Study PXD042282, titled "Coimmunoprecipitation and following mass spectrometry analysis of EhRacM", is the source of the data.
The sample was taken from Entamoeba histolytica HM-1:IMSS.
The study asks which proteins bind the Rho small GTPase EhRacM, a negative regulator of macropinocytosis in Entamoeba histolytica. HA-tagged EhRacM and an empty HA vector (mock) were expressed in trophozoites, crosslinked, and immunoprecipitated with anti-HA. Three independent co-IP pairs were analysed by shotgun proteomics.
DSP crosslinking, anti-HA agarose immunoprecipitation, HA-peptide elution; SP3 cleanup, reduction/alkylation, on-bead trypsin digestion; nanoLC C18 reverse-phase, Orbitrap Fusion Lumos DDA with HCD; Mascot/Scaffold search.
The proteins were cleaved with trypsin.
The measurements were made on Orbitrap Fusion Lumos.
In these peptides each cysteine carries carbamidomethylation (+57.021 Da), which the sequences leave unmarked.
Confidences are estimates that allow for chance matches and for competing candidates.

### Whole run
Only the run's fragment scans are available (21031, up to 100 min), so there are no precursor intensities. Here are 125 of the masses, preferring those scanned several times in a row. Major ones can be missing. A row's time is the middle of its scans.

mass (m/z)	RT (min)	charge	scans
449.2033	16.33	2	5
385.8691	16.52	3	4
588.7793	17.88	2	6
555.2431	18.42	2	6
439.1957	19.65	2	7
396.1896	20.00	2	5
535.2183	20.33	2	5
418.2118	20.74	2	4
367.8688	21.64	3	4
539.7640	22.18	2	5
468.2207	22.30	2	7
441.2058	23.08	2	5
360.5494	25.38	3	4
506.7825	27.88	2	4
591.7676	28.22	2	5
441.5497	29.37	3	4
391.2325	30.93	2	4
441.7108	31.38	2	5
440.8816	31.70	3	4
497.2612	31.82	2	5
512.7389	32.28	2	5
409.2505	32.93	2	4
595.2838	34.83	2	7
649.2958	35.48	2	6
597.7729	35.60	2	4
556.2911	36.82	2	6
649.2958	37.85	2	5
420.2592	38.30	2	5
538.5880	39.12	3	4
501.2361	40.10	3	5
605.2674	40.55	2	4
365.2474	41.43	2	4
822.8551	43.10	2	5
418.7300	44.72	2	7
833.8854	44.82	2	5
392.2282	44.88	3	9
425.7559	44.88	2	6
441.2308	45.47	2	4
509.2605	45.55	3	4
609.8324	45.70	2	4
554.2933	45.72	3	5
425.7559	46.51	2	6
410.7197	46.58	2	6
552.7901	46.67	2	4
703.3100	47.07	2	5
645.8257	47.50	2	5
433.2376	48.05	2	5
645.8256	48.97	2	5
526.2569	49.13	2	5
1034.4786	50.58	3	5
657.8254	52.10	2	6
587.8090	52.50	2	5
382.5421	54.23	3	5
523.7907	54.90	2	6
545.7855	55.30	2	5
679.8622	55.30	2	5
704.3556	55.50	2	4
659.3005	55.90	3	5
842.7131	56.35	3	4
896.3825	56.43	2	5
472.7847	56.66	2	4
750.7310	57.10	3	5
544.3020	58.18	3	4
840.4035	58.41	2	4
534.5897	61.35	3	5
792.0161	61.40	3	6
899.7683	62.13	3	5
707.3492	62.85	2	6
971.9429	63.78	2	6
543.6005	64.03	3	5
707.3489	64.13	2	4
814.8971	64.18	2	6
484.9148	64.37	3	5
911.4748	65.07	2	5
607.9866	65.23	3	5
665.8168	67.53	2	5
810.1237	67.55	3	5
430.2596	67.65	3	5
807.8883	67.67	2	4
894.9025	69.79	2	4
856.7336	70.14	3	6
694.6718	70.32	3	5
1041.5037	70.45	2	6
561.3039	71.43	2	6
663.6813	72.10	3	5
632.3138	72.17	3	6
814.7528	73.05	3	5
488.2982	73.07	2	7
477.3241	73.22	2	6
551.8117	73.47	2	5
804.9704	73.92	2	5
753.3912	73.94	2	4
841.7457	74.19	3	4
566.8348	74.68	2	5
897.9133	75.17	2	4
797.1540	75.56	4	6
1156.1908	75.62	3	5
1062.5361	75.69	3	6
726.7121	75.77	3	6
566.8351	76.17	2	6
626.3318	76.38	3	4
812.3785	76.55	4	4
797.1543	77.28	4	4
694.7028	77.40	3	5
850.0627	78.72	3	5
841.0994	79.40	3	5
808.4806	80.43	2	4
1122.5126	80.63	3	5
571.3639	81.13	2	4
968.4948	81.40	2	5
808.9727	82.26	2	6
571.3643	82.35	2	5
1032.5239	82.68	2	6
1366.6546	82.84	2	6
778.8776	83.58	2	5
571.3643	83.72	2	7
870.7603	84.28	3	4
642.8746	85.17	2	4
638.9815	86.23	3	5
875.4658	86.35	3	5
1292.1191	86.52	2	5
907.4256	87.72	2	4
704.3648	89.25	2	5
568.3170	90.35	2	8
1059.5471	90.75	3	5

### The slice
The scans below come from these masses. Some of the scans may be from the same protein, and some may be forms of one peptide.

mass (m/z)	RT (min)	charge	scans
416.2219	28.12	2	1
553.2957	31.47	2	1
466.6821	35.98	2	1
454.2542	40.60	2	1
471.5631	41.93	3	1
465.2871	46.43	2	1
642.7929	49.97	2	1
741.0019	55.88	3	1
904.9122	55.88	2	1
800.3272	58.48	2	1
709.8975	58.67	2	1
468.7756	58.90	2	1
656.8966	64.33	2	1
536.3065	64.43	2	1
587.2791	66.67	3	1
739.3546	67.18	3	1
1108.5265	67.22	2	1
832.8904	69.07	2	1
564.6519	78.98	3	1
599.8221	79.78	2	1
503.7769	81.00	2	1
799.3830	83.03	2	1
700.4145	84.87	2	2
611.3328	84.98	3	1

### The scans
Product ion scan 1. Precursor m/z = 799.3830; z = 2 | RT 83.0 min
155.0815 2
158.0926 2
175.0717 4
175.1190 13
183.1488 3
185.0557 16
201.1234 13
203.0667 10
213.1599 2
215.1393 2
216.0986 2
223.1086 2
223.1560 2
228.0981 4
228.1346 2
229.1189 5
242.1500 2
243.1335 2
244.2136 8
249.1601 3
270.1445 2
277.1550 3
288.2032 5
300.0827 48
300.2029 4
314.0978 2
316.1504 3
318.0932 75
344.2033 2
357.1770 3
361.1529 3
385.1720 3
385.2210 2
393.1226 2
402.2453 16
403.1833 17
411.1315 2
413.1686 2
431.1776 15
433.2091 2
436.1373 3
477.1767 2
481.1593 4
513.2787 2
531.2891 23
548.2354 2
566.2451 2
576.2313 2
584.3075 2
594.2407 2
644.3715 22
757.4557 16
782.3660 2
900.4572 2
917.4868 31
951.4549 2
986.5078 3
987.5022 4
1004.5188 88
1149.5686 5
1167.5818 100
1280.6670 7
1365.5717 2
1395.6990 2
Rank 1: DSDIYSCLLENLR - 99%
Fragment assignments: 158.0926 = y1-NH3; 175.0717 = a2; 175.1190 = y1; 185.0557 = b2-H2O; 201.1234 = int. DI-CO; 203.0667 = b2; 215.1393 = int. LE-CO; 228.1346 = int. NL; 229.1189 = int. DI; 243.1335 = int. LE; 249.1601 = int. IY-CO; 277.1550 = int. IY; 288.2032 = y2; 300.0827 = b3-H2O; 316.1504 = int. SDI; 318.0932 = b3; 357.1770 = int. LEN; 361.1529 = int. SCL; 385.2210 = y3-NH3; 393.1226 = int. YSC-H2O; 402.2453 = y3; 403.1833 = a4; 411.1315 = int. YSC; 413.1686 = b4-H2O; 431.1776 = b4; 513.2787 = y4-H2O; 531.2891 = y4; 566.2451 = a5; 576.2313 = b5-H2O; 594.2407 = b5; 644.3715 = y5; 757.4557 = y6; 900.4572 = y7-NH3; 917.4868 = y7; 986.5078 = y8-H2O; 987.5022 = y8-NH3; 1004.5188 = y8; 1149.5686 = y9-H2O; 1167.5818 = y9; 1280.6670 = y10; 1395.6990 = y11

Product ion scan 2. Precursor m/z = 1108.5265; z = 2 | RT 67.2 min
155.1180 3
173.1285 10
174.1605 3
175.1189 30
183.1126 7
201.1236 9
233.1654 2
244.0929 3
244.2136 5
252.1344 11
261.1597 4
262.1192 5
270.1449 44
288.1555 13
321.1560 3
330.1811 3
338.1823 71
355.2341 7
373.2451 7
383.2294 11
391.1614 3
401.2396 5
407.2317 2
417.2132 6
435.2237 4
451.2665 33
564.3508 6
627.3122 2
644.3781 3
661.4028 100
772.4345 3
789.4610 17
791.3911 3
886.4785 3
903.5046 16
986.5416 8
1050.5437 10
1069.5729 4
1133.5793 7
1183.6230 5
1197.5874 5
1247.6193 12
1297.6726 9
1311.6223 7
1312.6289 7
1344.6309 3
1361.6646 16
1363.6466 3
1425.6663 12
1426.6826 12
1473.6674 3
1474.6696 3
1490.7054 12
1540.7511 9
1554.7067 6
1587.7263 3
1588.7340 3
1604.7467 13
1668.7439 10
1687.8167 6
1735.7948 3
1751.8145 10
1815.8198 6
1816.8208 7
Rank 1: LSSIFNENNM(+15.99)M(+15.99)NQPLIYR - 99%
Fragment assignments: 173.1285 = a2; 175.1189 = y1; 183.1126 = b2-H2O; 201.1236 = b2; 233.1654 = int. IF-CO; 244.0929 = int. NE; 261.1597 = int. IF; 262.1192 = int. FN; 270.1449 = b3-H2O; 288.1555 = b3; 321.1560 = y2-NH3; 338.1823 = y2; 373.2451 = a4; 383.2294 = b4-H2O; 391.1614 = int. FNE; 401.2396 = b4; 435.2237 = int. SSIF; 451.2665 = y3; 564.3508 = y4; 644.3781 = y5-NH3; 661.4028 = y5; 772.4345 = y6-NH3; 789.4610 = y6; 791.3911 = b7; 886.4785 = y7-NH3; 903.5046 = y7; 986.5416 = y8-CH4SO; 1050.5437 = y8; 1133.5793 = y9-CH4SO; 1247.6193 = y10-CH4SO; 1311.6223 = y10; 1312.6289 = y10 M+1; 1361.6646 = y11-CH4SO; 1425.6663 = y11; 1490.7054 = y12-CH4SO; 1554.7067 = y12; 1604.7467 = y13-CH4SO; 1668.7439 = y13; 1751.8145 = y14-CH4SO; 1815.8198 = y14; 1816.8208 = y14 M+1

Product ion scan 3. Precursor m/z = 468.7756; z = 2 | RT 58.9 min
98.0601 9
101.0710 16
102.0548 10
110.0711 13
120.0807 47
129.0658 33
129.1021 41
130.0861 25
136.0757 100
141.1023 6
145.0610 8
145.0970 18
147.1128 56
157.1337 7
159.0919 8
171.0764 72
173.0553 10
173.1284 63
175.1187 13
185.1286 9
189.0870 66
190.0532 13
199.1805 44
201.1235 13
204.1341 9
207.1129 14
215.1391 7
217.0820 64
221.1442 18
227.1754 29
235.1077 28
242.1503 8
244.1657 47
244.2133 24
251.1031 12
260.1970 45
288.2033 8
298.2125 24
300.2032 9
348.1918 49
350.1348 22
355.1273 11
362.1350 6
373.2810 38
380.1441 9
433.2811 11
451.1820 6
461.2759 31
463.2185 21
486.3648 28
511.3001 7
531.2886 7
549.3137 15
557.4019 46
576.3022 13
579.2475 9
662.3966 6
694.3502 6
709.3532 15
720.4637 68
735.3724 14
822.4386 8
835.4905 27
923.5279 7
Rank 1: TDYAILIK - 99%
Fragment assignments: 129.1021 = y1-H2O; 130.0861 = y1-NH3; 136.0757 = imm Y; 147.1128 = y1; 189.0870 = a2; 217.0820 = b2; 260.1970 = y2; 298.2125 = int. AIL; 348.1918 = int. YAI; 350.1348 = int. DYA; 362.1350 = b3-H2O; 373.2810 = y3; 380.1441 = b3; 451.1820 = b4; 461.2759 = int. YAIL; 463.2185 = int. DYAI; 486.3648 = y4; 557.4019 = y5; 720.4637 = y6; 835.4905 = y7

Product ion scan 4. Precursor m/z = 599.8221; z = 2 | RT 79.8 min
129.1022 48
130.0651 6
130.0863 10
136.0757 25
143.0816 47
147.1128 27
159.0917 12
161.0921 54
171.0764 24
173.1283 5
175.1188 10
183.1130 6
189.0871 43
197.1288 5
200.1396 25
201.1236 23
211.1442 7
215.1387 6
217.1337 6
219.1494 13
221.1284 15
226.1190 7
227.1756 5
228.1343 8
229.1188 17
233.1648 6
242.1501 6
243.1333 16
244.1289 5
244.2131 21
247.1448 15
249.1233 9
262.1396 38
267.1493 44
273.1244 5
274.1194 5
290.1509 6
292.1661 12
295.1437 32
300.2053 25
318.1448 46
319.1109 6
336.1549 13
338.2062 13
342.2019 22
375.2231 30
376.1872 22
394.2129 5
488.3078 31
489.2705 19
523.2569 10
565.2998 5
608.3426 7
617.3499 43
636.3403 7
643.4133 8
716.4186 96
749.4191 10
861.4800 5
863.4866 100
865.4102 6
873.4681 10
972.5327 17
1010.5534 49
Rank 1: STFFVELLDK - 99%
Fragment assignments: 129.1022 = y1-H2O; 130.0863 = y1-NH3; 147.1128 = y1; 161.0921 = a2; 171.0764 = b2-H2O; 189.0871 = b2; 201.1236 = int. VE-CO; 215.1387 = int. EL-CO; 219.1494 = int. FV-CO; 221.1284 = int. TF-CO; 227.1756 = int. LL; 229.1188 = int. VE; 243.1333 = int. EL; 244.1289 = y2-H2O; 247.1448 = int. FV; 249.1233 = int. TF; 262.1396 = y2; 267.1493 = int. FF-CO; 295.1437 = int. FF; 318.1448 = b3-H2O; 336.1549 = b3; 342.2019 = int. VEL; 375.2231 = y3; 376.1872 = int. FVE; 394.2129 = int. FFV; 488.3078 = y4; 489.2705 = int. FVEL; 523.2569 = int. FFVE; 617.3499 = y5; 716.4186 = y6; 863.4866 = y7; 1010.5534 = y8

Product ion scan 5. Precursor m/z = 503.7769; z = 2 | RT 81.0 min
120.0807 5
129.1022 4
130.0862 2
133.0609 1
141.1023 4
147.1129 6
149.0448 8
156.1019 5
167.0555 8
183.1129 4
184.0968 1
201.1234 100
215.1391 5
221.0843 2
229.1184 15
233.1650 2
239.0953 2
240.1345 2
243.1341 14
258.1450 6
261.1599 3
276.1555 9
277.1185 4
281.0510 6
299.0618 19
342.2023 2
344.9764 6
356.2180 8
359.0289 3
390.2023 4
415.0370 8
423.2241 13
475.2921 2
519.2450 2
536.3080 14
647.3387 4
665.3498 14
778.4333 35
Rank 1: DILELFEK - 99%
Fragment assignments: 120.0807 = imm F; 129.1022 = y1-H2O; 130.0862 = y1-NH3; 147.1129 = y1; 201.1234 = a2; 215.1391 = int. LE-CO; 229.1184 = b2; 233.1650 = int. LF-CO; 243.1341 = int. LE; 258.1450 = y2-H2O; 261.1599 = int. LF; 276.1555 = y2; 277.1185 = int. FE; 342.2023 = b3; 356.2180 = int. ILE; 390.2023 = int. ELF; 423.2241 = y3; 519.2450 = int. ELFE; 536.3080 = y4; 647.3387 = y5-H2O; 665.3498 = y5; 778.4333 = y6

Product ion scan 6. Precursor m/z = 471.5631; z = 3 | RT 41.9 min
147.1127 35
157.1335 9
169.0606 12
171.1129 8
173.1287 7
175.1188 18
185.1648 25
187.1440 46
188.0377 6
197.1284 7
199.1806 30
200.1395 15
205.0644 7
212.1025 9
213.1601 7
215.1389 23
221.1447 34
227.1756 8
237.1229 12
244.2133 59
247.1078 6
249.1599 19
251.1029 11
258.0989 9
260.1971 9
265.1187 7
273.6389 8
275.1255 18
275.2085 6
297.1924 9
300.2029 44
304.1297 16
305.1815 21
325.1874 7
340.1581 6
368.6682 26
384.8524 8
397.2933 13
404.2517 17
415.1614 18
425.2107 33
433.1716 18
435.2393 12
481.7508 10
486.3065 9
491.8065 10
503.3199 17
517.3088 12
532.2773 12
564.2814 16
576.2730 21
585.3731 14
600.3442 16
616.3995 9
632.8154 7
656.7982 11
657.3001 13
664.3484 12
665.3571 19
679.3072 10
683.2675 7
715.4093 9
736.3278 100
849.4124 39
Rank 1: EGYTLIGDECKK - 99%
Fragment assignments: 147.1127 = y1; 169.0606 = b2-H2O; 273.6389 = y4-H2O^2; 275.2085 = y2; 340.1581 = y5^2; 368.6682 = y6^2; 425.2107 = y7^2; 433.1716 = b4-H2O; 435.2393 = y3; 481.7508 = y8^2; 532.2773 = y9^2; 564.2814 = y4; 679.3072 = y5; 736.3278 = y6

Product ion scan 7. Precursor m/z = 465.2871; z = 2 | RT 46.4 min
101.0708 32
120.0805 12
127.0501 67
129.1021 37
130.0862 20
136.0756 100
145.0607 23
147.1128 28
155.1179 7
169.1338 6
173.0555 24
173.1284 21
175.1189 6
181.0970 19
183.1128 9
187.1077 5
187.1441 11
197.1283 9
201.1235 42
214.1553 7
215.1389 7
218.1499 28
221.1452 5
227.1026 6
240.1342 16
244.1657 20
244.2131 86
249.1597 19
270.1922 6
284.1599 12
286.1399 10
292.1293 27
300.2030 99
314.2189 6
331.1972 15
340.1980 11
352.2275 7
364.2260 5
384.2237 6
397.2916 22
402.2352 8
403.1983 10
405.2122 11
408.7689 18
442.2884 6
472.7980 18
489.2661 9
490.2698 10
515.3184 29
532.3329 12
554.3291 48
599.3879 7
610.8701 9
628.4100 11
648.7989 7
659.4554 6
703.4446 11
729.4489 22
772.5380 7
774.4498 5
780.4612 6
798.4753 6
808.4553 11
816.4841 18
Rank 1: LSTILASPK - 99%
Fragment assignments: 129.1021 = y1-H2O; 130.0862 = y1-NH3; 147.1128 = y1; 173.1284 = a2; 183.1128 = b2-H2O; 201.1235 = b2; 244.1657 = y2; 249.1597 = y5-H2O^2; 284.1599 = b3-H2O; 331.1972 = y3; 384.2237 = y4-H2O; 402.2352 = y4; 515.3184 = y5; 729.4489 = y7; 798.4753 = y8-H2O; 816.4841 = y8

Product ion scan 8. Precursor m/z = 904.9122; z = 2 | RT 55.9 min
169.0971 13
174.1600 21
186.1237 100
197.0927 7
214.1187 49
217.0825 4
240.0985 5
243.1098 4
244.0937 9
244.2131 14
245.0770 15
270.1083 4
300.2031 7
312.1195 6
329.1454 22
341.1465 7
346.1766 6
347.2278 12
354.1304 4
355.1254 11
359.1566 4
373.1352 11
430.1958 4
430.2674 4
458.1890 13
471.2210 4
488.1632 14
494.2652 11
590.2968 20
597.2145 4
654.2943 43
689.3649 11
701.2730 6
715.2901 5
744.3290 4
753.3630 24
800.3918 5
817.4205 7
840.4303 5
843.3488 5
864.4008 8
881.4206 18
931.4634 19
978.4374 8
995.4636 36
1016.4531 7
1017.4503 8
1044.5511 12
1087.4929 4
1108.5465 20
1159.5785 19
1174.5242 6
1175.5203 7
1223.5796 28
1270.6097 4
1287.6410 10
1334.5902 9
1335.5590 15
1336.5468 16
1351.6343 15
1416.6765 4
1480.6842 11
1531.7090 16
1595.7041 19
Rank 1: NVDEQDLNQVCM(+15.99)SIK - 99%
Fragment assignments: 186.1237 = a2; 197.0927 = b2-NH3; 214.1187 = b2; 217.0825 = int. DE-CO; 243.1098 = int. NQ; 244.0937 = int. QD; 245.0770 = int. DE; 312.1195 = b3-NH3; 329.1454 = b3; 347.2278 = y3; 355.1254 = int. DEQ-H2O; 373.1352 = int. DEQ; 430.1958 = a4; 430.2674 = y4-CH4SO; 458.1890 = b4; 471.2210 = int. QDLN; 488.1632 = int. DEQD; 494.2652 = y4; 590.2968 = y5-CH4SO; 654.2943 = y5; 689.3649 = y6-CH4SO; 701.2730 = b6; 753.3630 = y6; 817.4205 = y7-CH4SO; 864.4008 = y7-NH3; 881.4206 = y7; 931.4634 = y8-CH4SO; 978.4374 = y8-NH3; 995.4636 = y8; 1044.5511 = y9-CH4SO; 1108.5465 = y9; 1159.5785 = y10-CH4SO; 1223.5796 = y10; 1287.6410 = y11-CH4SO; 1351.6343 = y11; 1416.6765 = y12-CH4SO; 1480.6842 = y12; 1531.7090 = y13-CH4SO; 1595.7041 = y13

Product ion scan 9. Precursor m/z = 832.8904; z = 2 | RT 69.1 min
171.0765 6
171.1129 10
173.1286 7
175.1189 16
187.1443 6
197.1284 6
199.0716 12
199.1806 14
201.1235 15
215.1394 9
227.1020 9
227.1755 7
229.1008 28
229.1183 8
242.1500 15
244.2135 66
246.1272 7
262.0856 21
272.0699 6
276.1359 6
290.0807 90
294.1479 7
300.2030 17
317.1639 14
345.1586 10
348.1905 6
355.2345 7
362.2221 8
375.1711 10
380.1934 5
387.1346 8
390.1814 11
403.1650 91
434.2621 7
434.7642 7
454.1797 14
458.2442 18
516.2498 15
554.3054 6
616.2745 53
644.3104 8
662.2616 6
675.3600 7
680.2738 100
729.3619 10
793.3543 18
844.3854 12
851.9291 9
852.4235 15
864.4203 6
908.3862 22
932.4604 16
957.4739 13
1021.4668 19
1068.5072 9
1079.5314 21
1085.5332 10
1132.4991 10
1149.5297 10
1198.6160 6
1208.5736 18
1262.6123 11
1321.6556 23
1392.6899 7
Rank 1: CELLQLDIPECM(+15.99)K - 99%
Fragment assignments: 199.1806 = int. LL-CO; 201.1235 = int. LD-CO; 227.1020 = int. PE; 227.1755 = int. LL; 229.1183 = int. LD; 242.1500 = int. LQ; 262.0856 = a2; 272.0699 = b2-H2O; 276.1359 = y2-H2O; 290.0807 = b2; 294.1479 = y2; 355.2345 = int. LLQ; 375.1711 = a3; 387.1346 = int. PEC; 390.1814 = y3-CH4SO; 403.1650 = b3; 454.1797 = y3; 516.2498 = b4; 616.2745 = y5-CH4SO; 644.3104 = b5; 662.2616 = y5-H2O; 680.2738 = y5; 729.3619 = y6-CH4SO; 793.3543 = y6; 844.3854 = y7-CH4SO; 908.3862 = y7; 957.4739 = y8-CH4SO; 1021.4668 = y8; 1085.5332 = y9-CH4SO; 1132.4991 = y9-NH3; 1149.5297 = y9; 1198.6160 = y10-CH4SO; 1262.6123 = y10

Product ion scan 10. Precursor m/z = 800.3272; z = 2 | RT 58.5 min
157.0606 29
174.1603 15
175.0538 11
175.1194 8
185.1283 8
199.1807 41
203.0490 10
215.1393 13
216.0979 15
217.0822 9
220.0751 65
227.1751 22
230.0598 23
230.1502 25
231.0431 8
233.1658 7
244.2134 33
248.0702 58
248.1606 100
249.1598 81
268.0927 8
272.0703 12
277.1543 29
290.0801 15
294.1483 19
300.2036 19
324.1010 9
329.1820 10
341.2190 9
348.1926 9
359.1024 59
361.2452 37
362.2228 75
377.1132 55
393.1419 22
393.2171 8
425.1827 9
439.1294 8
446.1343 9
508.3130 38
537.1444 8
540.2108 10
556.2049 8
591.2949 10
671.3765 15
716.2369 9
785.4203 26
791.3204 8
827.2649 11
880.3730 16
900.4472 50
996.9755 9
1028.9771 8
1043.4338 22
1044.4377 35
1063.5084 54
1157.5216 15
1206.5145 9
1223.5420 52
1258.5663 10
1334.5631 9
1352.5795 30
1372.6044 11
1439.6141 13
Rank 1: CSECYDNYFITK - 99%
Fragment assignments: 215.1393 = int. IT; 217.0822 = int. SE; 220.0751 = a2; 230.0598 = b2-H2O; 230.1502 = y2-H2O; 248.0702 = b2; 248.1606 = y2; 272.0703 = int. EC-H2O; 290.0801 = int. EC; 324.1010 = int. CY; 359.1024 = b3-H2O; 361.2452 = y3; 377.1132 = b3; 393.1419 = int. YDN; 393.2171 = y6^2; 425.1827 = int. NYF; 439.1294 = int. CYD; 508.3130 = y4; 537.1444 = b4; 540.2108 = int. DNYF; 556.2049 = int. YDNY; 671.3765 = y5; 785.4203 = y6; 791.3204 = prec-H2O^2; 900.4472 = y7; 1063.5084 = y8; 1206.5145 = y9-NH3; 1223.5420 = y9; 1334.5631 = y10-H2O; 1352.5795 = y10; 1439.6141 = y11

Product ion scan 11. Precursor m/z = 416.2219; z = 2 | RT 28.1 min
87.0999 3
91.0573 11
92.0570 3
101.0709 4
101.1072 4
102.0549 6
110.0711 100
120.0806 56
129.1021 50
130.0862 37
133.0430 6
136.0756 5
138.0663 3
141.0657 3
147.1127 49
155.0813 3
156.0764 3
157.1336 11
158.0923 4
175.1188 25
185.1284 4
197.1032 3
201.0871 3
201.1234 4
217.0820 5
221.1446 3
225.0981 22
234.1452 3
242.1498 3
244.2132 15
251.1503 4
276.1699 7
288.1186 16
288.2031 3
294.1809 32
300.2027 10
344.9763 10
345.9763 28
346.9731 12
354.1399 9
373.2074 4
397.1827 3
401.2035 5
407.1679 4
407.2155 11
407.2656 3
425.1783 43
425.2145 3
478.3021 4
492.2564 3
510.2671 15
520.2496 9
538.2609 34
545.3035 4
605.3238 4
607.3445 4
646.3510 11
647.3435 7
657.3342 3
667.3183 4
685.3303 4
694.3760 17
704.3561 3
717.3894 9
Rank 1: HSEAIFK - 99%
Fragment assignments: 101.1072 = imm K; 102.0549 = imm E; 110.0711 = imm H; 120.0806 = imm F; 129.1021 = y1-H2O; 130.0862 = y1-NH3; 147.1127 = y1; 157.1336 = int. AI-CO; 185.1284 = int. AI; 197.1032 = a2; 201.0871 = int. EA; 217.0820 = int. SE; 225.0981 = b2; 276.1699 = y2-H2O; 288.1186 = int. SEA; 294.1809 = y2; 354.1399 = b3; 397.1827 = a4; 401.2035 = int. SEAI; 407.1679 = b4-H2O; 407.2155 = prec-H2O^2; 407.2656 = y3; 425.1783 = b4; 478.3021 = y4; 510.2671 = a5; 520.2496 = b5-H2O; 538.2609 = b5; 607.3445 = y5; 657.3342 = a6; 667.3183 = b6-H2O; 685.3303 = b6; 694.3760 = y6

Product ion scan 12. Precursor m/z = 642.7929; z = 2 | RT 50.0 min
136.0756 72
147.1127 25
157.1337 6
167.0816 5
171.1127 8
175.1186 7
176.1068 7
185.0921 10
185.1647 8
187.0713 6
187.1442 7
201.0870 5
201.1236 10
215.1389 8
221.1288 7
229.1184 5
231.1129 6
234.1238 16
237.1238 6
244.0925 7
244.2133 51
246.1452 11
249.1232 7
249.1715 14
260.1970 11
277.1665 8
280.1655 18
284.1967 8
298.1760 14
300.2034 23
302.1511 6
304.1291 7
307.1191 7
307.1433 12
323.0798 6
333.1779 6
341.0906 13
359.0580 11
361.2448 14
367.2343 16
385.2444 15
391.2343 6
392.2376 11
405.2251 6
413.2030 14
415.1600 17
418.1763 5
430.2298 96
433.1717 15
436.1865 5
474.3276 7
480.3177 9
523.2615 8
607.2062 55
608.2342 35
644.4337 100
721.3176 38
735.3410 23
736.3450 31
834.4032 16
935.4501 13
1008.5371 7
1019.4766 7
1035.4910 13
Relative to scan 6, this peptide measures about 128.10 Da lighter. Recurring here: scan 6's y1. Shifted by that mass: that scan's y3 to 307.1433 (y2 here), y4 to 436.1865 (y3 here), y6 to 608.2342 (y5 here).
Rank 1: EGYTLIGDECK - 99%
Fragment assignments: 136.0756 = imm Y; 147.1127 = y1; 187.0713 = b2; 284.1967 = int. LIG; 307.1433 = y2; 385.2444 = int. TLIG; 418.1763 = y3-H2O; 433.1717 = b4-H2O; 436.1865 = y3; 608.2342 = y5; 721.3176 = y6; 834.4032 = y7; 935.4501 = y8

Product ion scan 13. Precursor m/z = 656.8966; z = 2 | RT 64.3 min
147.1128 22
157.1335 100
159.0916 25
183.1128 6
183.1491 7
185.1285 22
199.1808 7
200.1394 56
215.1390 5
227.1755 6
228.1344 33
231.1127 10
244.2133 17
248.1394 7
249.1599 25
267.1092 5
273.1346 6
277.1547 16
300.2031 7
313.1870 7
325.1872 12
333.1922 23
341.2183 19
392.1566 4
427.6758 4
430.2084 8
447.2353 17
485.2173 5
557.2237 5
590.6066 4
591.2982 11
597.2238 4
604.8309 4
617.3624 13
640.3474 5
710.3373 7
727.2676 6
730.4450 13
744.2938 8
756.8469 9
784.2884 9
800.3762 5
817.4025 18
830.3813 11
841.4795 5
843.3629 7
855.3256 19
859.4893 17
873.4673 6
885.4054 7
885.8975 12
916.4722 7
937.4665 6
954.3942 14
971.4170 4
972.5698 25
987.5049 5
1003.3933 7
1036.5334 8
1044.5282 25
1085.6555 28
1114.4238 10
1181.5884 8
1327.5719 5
Rank 1: NILLEIGGDKLK - 99%
Fragment assignments: 147.1128 = y1; 200.1394 = a2; 228.1344 = b2; 341.2183 = b3; 617.3624 = y6; 730.4450 = y7; 841.4795 = y8-H2O; 859.4893 = y8; 972.5698 = y9; 1085.6555 = y10

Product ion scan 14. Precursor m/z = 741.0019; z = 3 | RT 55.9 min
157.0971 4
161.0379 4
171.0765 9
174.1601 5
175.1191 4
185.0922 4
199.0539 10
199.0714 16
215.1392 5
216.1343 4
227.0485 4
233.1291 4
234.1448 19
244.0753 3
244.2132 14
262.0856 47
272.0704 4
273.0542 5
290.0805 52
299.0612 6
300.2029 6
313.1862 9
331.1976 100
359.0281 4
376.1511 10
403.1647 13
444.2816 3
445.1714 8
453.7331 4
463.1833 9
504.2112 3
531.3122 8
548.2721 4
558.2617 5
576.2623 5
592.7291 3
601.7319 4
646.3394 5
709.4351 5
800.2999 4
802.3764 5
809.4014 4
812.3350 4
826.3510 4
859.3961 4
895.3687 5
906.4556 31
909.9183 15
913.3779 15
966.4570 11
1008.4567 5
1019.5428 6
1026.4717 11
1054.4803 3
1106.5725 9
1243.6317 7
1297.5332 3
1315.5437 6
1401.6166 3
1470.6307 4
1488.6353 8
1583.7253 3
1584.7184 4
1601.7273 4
Rank 1: CELTNCAEHSLPYDSIPSK - 99%
Fragment assignments: 157.0971 = y3-H2O^2; 185.0922 = int. PS; 215.1392 = int. LT; 216.1343 = y2-H2O; 234.1448 = y2; 262.0856 = a2; 272.0704 = b2-H2O; 290.0805 = b2; 313.1862 = y3-H2O; 331.1976 = y3; 376.1511 = int. PYD; 403.1647 = b3; 444.2816 = y4; 453.7331 = y8^2; 463.1833 = int. PYDS; 504.2112 = b4; 531.3122 = y5; 576.2623 = int. PYDSI; 592.7291 = b10-H2O^2; 601.7319 = b10^2; 646.3394 = y6; 802.3764 = y14^2; 809.4014 = y7; 859.3961 = y15^2; 906.4556 = y8; 909.9183 = y16^2; 966.4570 = y17^2; 1019.5428 = y9; 1106.5725 = y10; 1243.6317 = y11; 1297.5332 = b11-H2O; 1315.5437 = b11

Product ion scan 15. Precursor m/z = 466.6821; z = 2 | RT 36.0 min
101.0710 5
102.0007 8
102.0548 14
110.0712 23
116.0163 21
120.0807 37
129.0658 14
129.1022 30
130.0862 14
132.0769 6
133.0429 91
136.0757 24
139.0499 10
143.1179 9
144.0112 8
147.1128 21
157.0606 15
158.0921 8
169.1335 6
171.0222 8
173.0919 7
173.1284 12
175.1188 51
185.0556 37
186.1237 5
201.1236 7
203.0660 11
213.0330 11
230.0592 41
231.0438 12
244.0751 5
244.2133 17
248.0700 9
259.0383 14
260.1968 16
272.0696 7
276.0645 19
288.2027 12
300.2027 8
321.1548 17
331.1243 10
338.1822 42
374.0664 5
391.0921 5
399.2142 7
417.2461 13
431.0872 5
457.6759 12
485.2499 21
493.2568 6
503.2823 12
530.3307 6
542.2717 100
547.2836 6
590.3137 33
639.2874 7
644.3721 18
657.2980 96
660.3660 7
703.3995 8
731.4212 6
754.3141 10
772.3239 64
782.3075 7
Rank 1: CDDGFYR - 99%
Fragment assignments: 120.0807 = imm F; 133.0429 = a1; 136.0757 = imm Y; 158.0921 = y1-NH3; 175.1188 = y1; 248.0700 = a2; 276.0645 = b2; 321.1548 = y2-NH3; 338.1822 = y2; 391.0921 = b3; 457.6759 = prec-H2O^2; 485.2499 = y3; 542.2717 = y4; 639.2874 = y5-H2O; 657.2980 = y5; 754.3141 = y6-H2O; 772.3239 = y6

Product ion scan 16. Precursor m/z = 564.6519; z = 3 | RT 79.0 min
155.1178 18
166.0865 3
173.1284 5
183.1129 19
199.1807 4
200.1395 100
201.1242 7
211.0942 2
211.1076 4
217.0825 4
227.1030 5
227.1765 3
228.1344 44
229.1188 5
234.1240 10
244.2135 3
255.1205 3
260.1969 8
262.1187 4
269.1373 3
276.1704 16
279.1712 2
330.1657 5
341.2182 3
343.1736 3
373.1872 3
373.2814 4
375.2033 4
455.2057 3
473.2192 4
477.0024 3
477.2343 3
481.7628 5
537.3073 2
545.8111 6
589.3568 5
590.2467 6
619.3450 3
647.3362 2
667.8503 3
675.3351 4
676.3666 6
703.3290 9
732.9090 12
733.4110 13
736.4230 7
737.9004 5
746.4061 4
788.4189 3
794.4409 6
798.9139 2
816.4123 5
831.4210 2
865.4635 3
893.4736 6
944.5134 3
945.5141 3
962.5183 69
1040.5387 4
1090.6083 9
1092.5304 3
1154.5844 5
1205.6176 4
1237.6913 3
Rank 1: NILNFKPEFSELLK - 99%
Fragment assignments: 199.1807 = int. IL-CO; 200.1395 = a2; 211.1076 = b2-NH3; 217.0825 = int. SE; 227.1030 = int. PE; 227.1765 = int. IL; 228.1344 = b2; 234.1240 = int. NF-CO; 260.1969 = y2; 262.1187 = int. NF; 276.1704 = int. FK; 330.1657 = int. SEL; 341.2182 = b3; 373.2814 = y3; 375.2033 = int. LNF; 477.2343 = int. FSEL; 481.7628 = y8^2; 545.8111 = y9^2; 589.3568 = y5; 590.2467 = int. PEFSE; 619.3450 = y10^2; 667.8503 = y11-NH3^2; 676.3666 = y11^2; 703.3290 = int. PEFSEL; 732.9090 = y12^2; 733.4110 = y12^2 M+1; 736.4230 = y6; 865.4635 = y7; 944.5134 = y8-H2O; 945.5141 = y8-H2O M+1; 962.5183 = y8; 1090.6083 = y9; 1237.6913 = y10

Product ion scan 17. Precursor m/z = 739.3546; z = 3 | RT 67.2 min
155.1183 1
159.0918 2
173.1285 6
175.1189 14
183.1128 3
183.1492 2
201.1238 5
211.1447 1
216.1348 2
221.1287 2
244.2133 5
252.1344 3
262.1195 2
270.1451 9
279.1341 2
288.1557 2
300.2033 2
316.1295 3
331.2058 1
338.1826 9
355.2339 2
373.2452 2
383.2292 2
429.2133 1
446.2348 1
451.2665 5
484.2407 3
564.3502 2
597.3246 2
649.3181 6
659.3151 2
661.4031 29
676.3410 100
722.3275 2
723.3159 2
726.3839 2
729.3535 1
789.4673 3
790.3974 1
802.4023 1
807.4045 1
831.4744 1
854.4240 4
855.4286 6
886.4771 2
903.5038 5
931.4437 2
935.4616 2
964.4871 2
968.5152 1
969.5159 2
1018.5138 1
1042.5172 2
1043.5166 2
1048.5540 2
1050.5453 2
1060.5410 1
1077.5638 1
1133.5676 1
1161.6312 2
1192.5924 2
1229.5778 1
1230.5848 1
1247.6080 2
Same neutral mass as scan 2, in a different charge state and at about the same time. Recurring here: scan 2's y1, y2, y3, y4, y5, y6, y7 and y8.
Rank 1: LSSIFNENNM(+15.99)M(+15.99)NQPLIYR - 99%
Fragment assignments: 173.1285 = a2; 175.1189 = y1; 183.1128 = b2-H2O; 201.1238 = b2; 270.1451 = b3-H2O; 288.1557 = b3; 331.2058 = y5^2; 338.1826 = y2; 383.2292 = b4-H2O; 451.2665 = y3; 564.3502 = y4; 661.4031 = y5; 789.4673 = y6; 886.4771 = y7-NH3; 903.5038 = y7; 1050.5453 = y8

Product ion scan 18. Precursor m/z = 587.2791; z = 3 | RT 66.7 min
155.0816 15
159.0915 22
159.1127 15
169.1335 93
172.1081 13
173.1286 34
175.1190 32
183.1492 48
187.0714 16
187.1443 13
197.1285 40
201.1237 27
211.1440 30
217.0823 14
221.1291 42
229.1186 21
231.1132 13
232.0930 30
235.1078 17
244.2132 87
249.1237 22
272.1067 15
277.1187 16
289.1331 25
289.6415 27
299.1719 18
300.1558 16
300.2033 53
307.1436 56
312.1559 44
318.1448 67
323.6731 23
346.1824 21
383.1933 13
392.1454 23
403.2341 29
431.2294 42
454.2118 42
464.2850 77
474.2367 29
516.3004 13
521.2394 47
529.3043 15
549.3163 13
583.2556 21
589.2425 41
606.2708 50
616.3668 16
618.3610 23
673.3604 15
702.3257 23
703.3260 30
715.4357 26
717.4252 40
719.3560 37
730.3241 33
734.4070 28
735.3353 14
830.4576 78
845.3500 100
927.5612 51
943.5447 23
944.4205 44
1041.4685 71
Rank 1: CKPGYIPVDFEFCK - 99%
Fragment assignments: 272.1067 = b2-NH3; 289.1331 = b2; 307.1436 = y2; 312.1559 = int. PVD; 318.1448 = int. PGY; 392.1454 = int. DFE; 431.2294 = int. PGYI; 454.2118 = y3; 521.2394 = y8^2; 583.2556 = y4; 589.2425 = b5-NH3; 606.2708 = b5; 702.3257 = b6-NH3; 719.3560 = b6; 730.3241 = y5; 735.3353 = int. PVDFEF; 845.3500 = y6; 944.4205 = y7; 1041.4685 = y8

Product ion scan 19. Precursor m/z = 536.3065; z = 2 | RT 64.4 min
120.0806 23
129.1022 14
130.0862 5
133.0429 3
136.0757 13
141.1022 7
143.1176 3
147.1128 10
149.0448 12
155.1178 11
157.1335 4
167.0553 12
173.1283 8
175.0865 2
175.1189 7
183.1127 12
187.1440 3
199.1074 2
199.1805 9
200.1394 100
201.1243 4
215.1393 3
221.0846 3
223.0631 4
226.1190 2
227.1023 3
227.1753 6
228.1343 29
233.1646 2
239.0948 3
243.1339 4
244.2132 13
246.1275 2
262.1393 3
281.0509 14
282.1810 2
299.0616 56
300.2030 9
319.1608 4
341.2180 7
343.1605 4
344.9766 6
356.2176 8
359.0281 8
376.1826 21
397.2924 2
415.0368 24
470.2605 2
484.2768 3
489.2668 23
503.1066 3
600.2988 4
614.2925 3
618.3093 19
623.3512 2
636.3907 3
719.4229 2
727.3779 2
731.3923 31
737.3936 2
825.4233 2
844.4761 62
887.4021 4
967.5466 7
Relative to scan 13, this peptide measures about 241.18 Da lighter. Shared peaks include scan 13's b2, b3 and y1. Shifted by that mass: that scan's y6 to 376.1826 (y4 here), y7 to 489.2668 (y5 here), y8 to 618.3093 (y6 here), y9 to 731.3923 (y7 here), y10 to 844.4761 (y8 here).
Rank 1: NILLEIGGDK - 99%
Fragment assignments: 129.1022 = y1-H2O; 130.0862 = y1-NH3; 147.1128 = y1; 199.1805 = int. IL-CO; 200.1394 = a2; 215.1393 = int. LE-CO; 227.1753 = int. IL; 228.1343 = b2; 243.1339 = int. LE; 262.1393 = y2; 319.1608 = y3; 341.2180 = b3; 343.1605 = int. IGGD; 356.2176 = int. LLE; 376.1826 = y4; 489.2668 = y5; 600.2988 = y6-H2O; 618.3093 = y6; 731.3923 = y7; 844.4761 = y8

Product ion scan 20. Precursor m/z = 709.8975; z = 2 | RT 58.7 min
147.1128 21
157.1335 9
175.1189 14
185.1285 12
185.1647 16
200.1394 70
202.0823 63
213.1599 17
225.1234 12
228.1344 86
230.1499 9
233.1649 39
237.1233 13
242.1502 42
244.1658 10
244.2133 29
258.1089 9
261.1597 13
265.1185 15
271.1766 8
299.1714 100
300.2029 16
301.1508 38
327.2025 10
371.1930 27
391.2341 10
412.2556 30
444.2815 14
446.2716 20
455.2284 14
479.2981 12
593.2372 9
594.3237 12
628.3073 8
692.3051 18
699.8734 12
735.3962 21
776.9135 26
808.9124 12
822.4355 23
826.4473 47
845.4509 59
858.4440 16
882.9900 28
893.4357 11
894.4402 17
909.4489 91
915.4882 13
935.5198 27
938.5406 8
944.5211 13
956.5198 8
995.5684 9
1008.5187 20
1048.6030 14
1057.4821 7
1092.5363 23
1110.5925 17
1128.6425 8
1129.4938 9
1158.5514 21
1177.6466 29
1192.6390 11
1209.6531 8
Rank 1: LQEILIDDGFKK - 99%
Fragment assignments: 147.1128 = y1; 225.1234 = b2-NH3; 242.1502 = b2; 371.1930 = b3; 479.2981 = y4; 594.3237 = y5; 822.4355 = y7; 935.5198 = y8; 1048.6030 = y9; 1177.6466 = y10

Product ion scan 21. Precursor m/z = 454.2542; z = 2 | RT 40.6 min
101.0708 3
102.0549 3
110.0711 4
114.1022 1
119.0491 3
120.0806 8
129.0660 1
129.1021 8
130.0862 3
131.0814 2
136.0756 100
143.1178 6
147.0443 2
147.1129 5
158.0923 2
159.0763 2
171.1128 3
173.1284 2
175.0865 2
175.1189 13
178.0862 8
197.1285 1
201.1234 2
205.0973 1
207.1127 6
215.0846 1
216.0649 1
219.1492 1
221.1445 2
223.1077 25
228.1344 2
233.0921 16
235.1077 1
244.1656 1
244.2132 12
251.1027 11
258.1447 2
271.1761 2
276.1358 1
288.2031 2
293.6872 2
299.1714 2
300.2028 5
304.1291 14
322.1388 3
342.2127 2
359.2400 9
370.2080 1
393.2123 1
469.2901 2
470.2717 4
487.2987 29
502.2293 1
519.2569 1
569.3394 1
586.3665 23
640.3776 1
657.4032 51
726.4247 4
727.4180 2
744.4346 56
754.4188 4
Rank 1: YSAVQALR - 99%
Fragment assignments: 101.0708 = imm Q; 131.0814 = int. SA-CO; 136.0756 = imm Y; 143.1178 = int. AV-CO; 158.0923 = y1-NH3; 159.0763 = int. SA; 171.1128 = int. AV; 175.1189 = y1; 223.1077 = a2; 228.1344 = int. VQ; 233.0921 = b2-H2O; 251.1027 = b2; 258.1447 = int. SAV; 271.1761 = y2-NH3; 288.2031 = y2; 293.6872 = y5^2; 299.1714 = int. AVQ; 304.1291 = b3-H2O; 322.1388 = b3; 342.2127 = y3-NH3; 359.2400 = y3; 370.2080 = int. AVQA; 469.2901 = y4-H2O; 470.2717 = y4-NH3; 487.2987 = y4; 569.3394 = y5-NH3; 586.3665 = y5; 640.3776 = y6-NH3; 657.4032 = y6; 726.4247 = y7-H2O; 744.4346 = y7

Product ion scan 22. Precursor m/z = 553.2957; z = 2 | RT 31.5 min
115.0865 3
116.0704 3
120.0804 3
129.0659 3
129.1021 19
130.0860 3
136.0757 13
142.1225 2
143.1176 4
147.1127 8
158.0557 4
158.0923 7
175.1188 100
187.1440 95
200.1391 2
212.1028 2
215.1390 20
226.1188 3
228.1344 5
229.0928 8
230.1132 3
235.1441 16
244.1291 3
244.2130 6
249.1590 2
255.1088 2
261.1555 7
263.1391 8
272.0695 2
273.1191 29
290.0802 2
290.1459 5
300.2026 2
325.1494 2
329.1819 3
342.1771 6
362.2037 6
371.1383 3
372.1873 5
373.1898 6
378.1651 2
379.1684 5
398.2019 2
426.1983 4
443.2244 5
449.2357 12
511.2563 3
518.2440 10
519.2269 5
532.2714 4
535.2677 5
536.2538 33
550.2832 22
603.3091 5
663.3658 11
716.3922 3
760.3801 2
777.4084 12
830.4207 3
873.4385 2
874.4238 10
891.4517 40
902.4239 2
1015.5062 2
Rank 1: TLNNLTSTNK - 99%
Fragment assignments: 129.1021 = y1-H2O; 130.0860 = y1-NH3; 147.1127 = y1; 187.1440 = a2; 200.1391 = int. LN-CO; 215.1390 = b2; 228.1344 = int. LN; 229.0928 = int. NN; 244.1291 = y2-NH3; 261.1555 = y2; 329.1819 = b3; 342.1771 = int. LNN; 362.2037 = y3; 426.1983 = b4-NH3; 443.2244 = b4; 449.2357 = y4; 532.2714 = y5-H2O; 550.2832 = y5; 663.3658 = y6; 760.3801 = y7-NH3; 777.4084 = y7; 873.4385 = y8-H2O; 874.4238 = y8-NH3; 891.4517 = y8

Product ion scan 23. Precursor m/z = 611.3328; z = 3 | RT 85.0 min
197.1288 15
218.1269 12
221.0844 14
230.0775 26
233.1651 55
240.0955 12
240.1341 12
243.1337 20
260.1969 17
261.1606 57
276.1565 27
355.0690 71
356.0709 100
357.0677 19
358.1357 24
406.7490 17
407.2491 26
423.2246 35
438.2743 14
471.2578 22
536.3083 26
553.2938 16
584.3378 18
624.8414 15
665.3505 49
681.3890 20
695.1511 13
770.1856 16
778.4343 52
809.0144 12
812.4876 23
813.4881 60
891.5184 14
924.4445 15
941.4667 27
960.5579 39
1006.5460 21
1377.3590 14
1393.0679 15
Compared with scan 5, the neutral mass is about 825.44 Da heavier. The peaks in common include that scan's y2, y3, y4, y5 and y6.
Rank 1: DNQLLNKDILELFEK - 99%
Fragment assignments: 230.0775 = b2; 276.1565 = y2; 358.1357 = b3; 423.2246 = y3; 471.2578 = int. LNKD; 536.3083 = y4; 624.8414 = y10^2; 665.3505 = y5; 681.3890 = y11^2; 778.4343 = y6; 891.5184 = y7; 924.4445 = b8-NH3; 941.4667 = b8; 1006.5460 = y8

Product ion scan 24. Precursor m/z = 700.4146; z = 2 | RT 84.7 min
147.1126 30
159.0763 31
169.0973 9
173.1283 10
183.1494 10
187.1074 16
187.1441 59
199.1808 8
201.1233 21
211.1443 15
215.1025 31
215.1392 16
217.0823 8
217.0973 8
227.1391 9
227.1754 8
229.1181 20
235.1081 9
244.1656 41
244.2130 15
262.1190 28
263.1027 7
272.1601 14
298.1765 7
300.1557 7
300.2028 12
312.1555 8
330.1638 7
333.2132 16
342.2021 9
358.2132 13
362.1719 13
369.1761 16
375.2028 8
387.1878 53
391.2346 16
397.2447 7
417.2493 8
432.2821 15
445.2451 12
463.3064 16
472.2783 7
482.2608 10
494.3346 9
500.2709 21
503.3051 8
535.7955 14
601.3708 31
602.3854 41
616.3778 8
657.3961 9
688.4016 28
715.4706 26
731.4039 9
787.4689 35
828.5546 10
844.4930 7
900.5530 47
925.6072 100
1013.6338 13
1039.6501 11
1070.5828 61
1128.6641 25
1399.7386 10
Rank 1: SAIDIIVSPLFPK - 99%
Fragment assignments: 147.1126 = y1; 159.0763 = b2; 227.1391 = y2-NH3; 244.1656 = y2; 272.1601 = b3; 298.1765 = int. SPL; 300.1557 = int. AID; 342.2021 = int. IDI; 358.2132 = int. PLF; 369.1761 = b4-H2O; 387.1878 = b4; 391.2346 = y3; 397.2447 = int. IVSP; 445.2451 = int. SPLF; 472.2783 = a5; 482.2608 = b5-H2O; 500.2709 = b5; 601.3708 = y5; 688.4016 = y6; 787.4689 = y7; 900.5530 = y8; 1013.6338 = y9; 1128.6641 = y10
Likely also present: TLGGFLLSEIPEIDKAEIR, charge 3, m/z 701.06; its peaks: 215.1392 = b2; 616.3778 = y5; 731.4039 = y6; 844.4930 = y7; 1070.5828 = y9; 1399.7386 = y12

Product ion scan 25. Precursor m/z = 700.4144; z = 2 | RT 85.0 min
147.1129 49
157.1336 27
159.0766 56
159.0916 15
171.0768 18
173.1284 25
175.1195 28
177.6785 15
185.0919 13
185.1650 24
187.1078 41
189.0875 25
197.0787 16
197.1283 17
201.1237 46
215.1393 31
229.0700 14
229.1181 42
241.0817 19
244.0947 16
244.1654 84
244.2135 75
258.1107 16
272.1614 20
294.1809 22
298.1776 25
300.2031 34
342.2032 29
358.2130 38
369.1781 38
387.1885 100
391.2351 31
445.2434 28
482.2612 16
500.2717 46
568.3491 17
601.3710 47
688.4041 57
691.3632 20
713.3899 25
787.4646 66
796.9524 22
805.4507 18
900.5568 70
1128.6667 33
The same precursor as scan 24 and at about the same time. Shared peaks include scan 24's y1, y2, y3, y5, y6, y7, y8 and y10.
Rank 1: SAIDIIVSPLFPK - 99%
Fragment assignments: 147.1129 = y1; 159.0766 = b2; 185.0919 = int. SP; 187.1078 = int. VS; 201.1237 = int. ID-CO; 229.1181 = int. ID; 244.1654 = y2; 272.1614 = b3; 298.1776 = int. SPL; 342.2032 = int. IDI; 358.2130 = int. PLF; 369.1781 = b4-H2O; 387.1885 = b4; 391.2351 = y3; 445.2434 = int. SPLF; 482.2612 = b5-H2O; 500.2717 = b5; 601.3710 = y5; 688.4041 = y6; 787.4646 = y7; 900.5568 = y8; 1128.6667 = y10

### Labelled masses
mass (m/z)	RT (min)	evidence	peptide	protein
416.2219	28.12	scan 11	HSEAIFK	Uncharacterized protein (C4M122)
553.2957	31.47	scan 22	TLNNLTSTNK	Uncharacterized protein (C4M122)
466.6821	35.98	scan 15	CDDGFYR	CXXC-rich protein (C4LYG2)
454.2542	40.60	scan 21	YSAVQALR	Uncharacterized protein (C4M122)
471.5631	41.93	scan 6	EGYTLIGDECKK	CXXC-rich protein (C4LYG2)
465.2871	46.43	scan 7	LSTILASPK	Uncharacterized protein (C4M122)
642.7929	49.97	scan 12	EGYTLIGDECK	CXXC-rich protein (C4LYG2)
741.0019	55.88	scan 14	CELTNCAEHSLPYDSIPSK	CXXC-rich protein (C4LYG2)
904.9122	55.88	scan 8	NVDEQDLNQVCM(+15.99)SIK	Uncharacterized protein (C4M122)
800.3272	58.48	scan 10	CSECYDNYFITK	CXXC-rich protein (C4LYG2)
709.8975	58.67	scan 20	LQEILIDDGFKK	Uncharacterized protein (C4M122)
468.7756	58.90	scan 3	TDYAILIK	Uncharacterized protein (C4M122)
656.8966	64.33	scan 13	NILLEIGGDKLK	Uncharacterized protein (C4M122)
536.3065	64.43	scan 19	NILLEIGGDK	Uncharacterized protein (C4M122)
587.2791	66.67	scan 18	CKPGYIPVDFEFCK	CXXC-rich protein (C4LYG2)
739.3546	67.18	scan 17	LSSIFNENNM(+15.99)M(+15.99)NQPLIYR	Uncharacterized protein (C4M122)
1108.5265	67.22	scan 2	LSSIFNENNM(+15.99)M(+15.99)NQPLIYR	Uncharacterized protein (C4M122)
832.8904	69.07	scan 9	CELLQLDIPECM(+15.99)K	CXXC-rich protein (C4LYG2)
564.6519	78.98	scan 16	NILNFKPEFSELLK	Uncharacterized protein (C4M122)
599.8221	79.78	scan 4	STFFVELLDK	Uncharacterized protein (C4M122)
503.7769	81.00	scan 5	DILELFEK	Uncharacterized protein (C4M122)
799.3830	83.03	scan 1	DSDIYSCLLENLR	Uncharacterized protein (C4M122)
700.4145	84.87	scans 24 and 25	SAIDIIVSPLFPK	Uncharacterized protein (C4M122)
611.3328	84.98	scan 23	DNQLLNKDILELFEK	Uncharacterized protein (C4M122)

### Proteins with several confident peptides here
- Scans 1, 2, 3, 4, 5, 7, 8, 11, 13, 16, 17, 19, 20, 21, 22, 23, 24 and 25: 16 peptides of Uncharacterized protein (EHI_105170, C4M122). These scans cover residues 91-102, 132-143, 159-168, 175-184, 217-223, 227-254, 373-390, 431-452, 505-525 and 557-580 of its 586 residues.
- Scans 6, 9, 10, 12, 14, 15 and 18: 7 peptides of CXXC-rich protein (EHI_093710, C4LYG2). These scans cover residues 95-106, 222-241, 283-301, 305-318 and 331-342 of its 466 residues.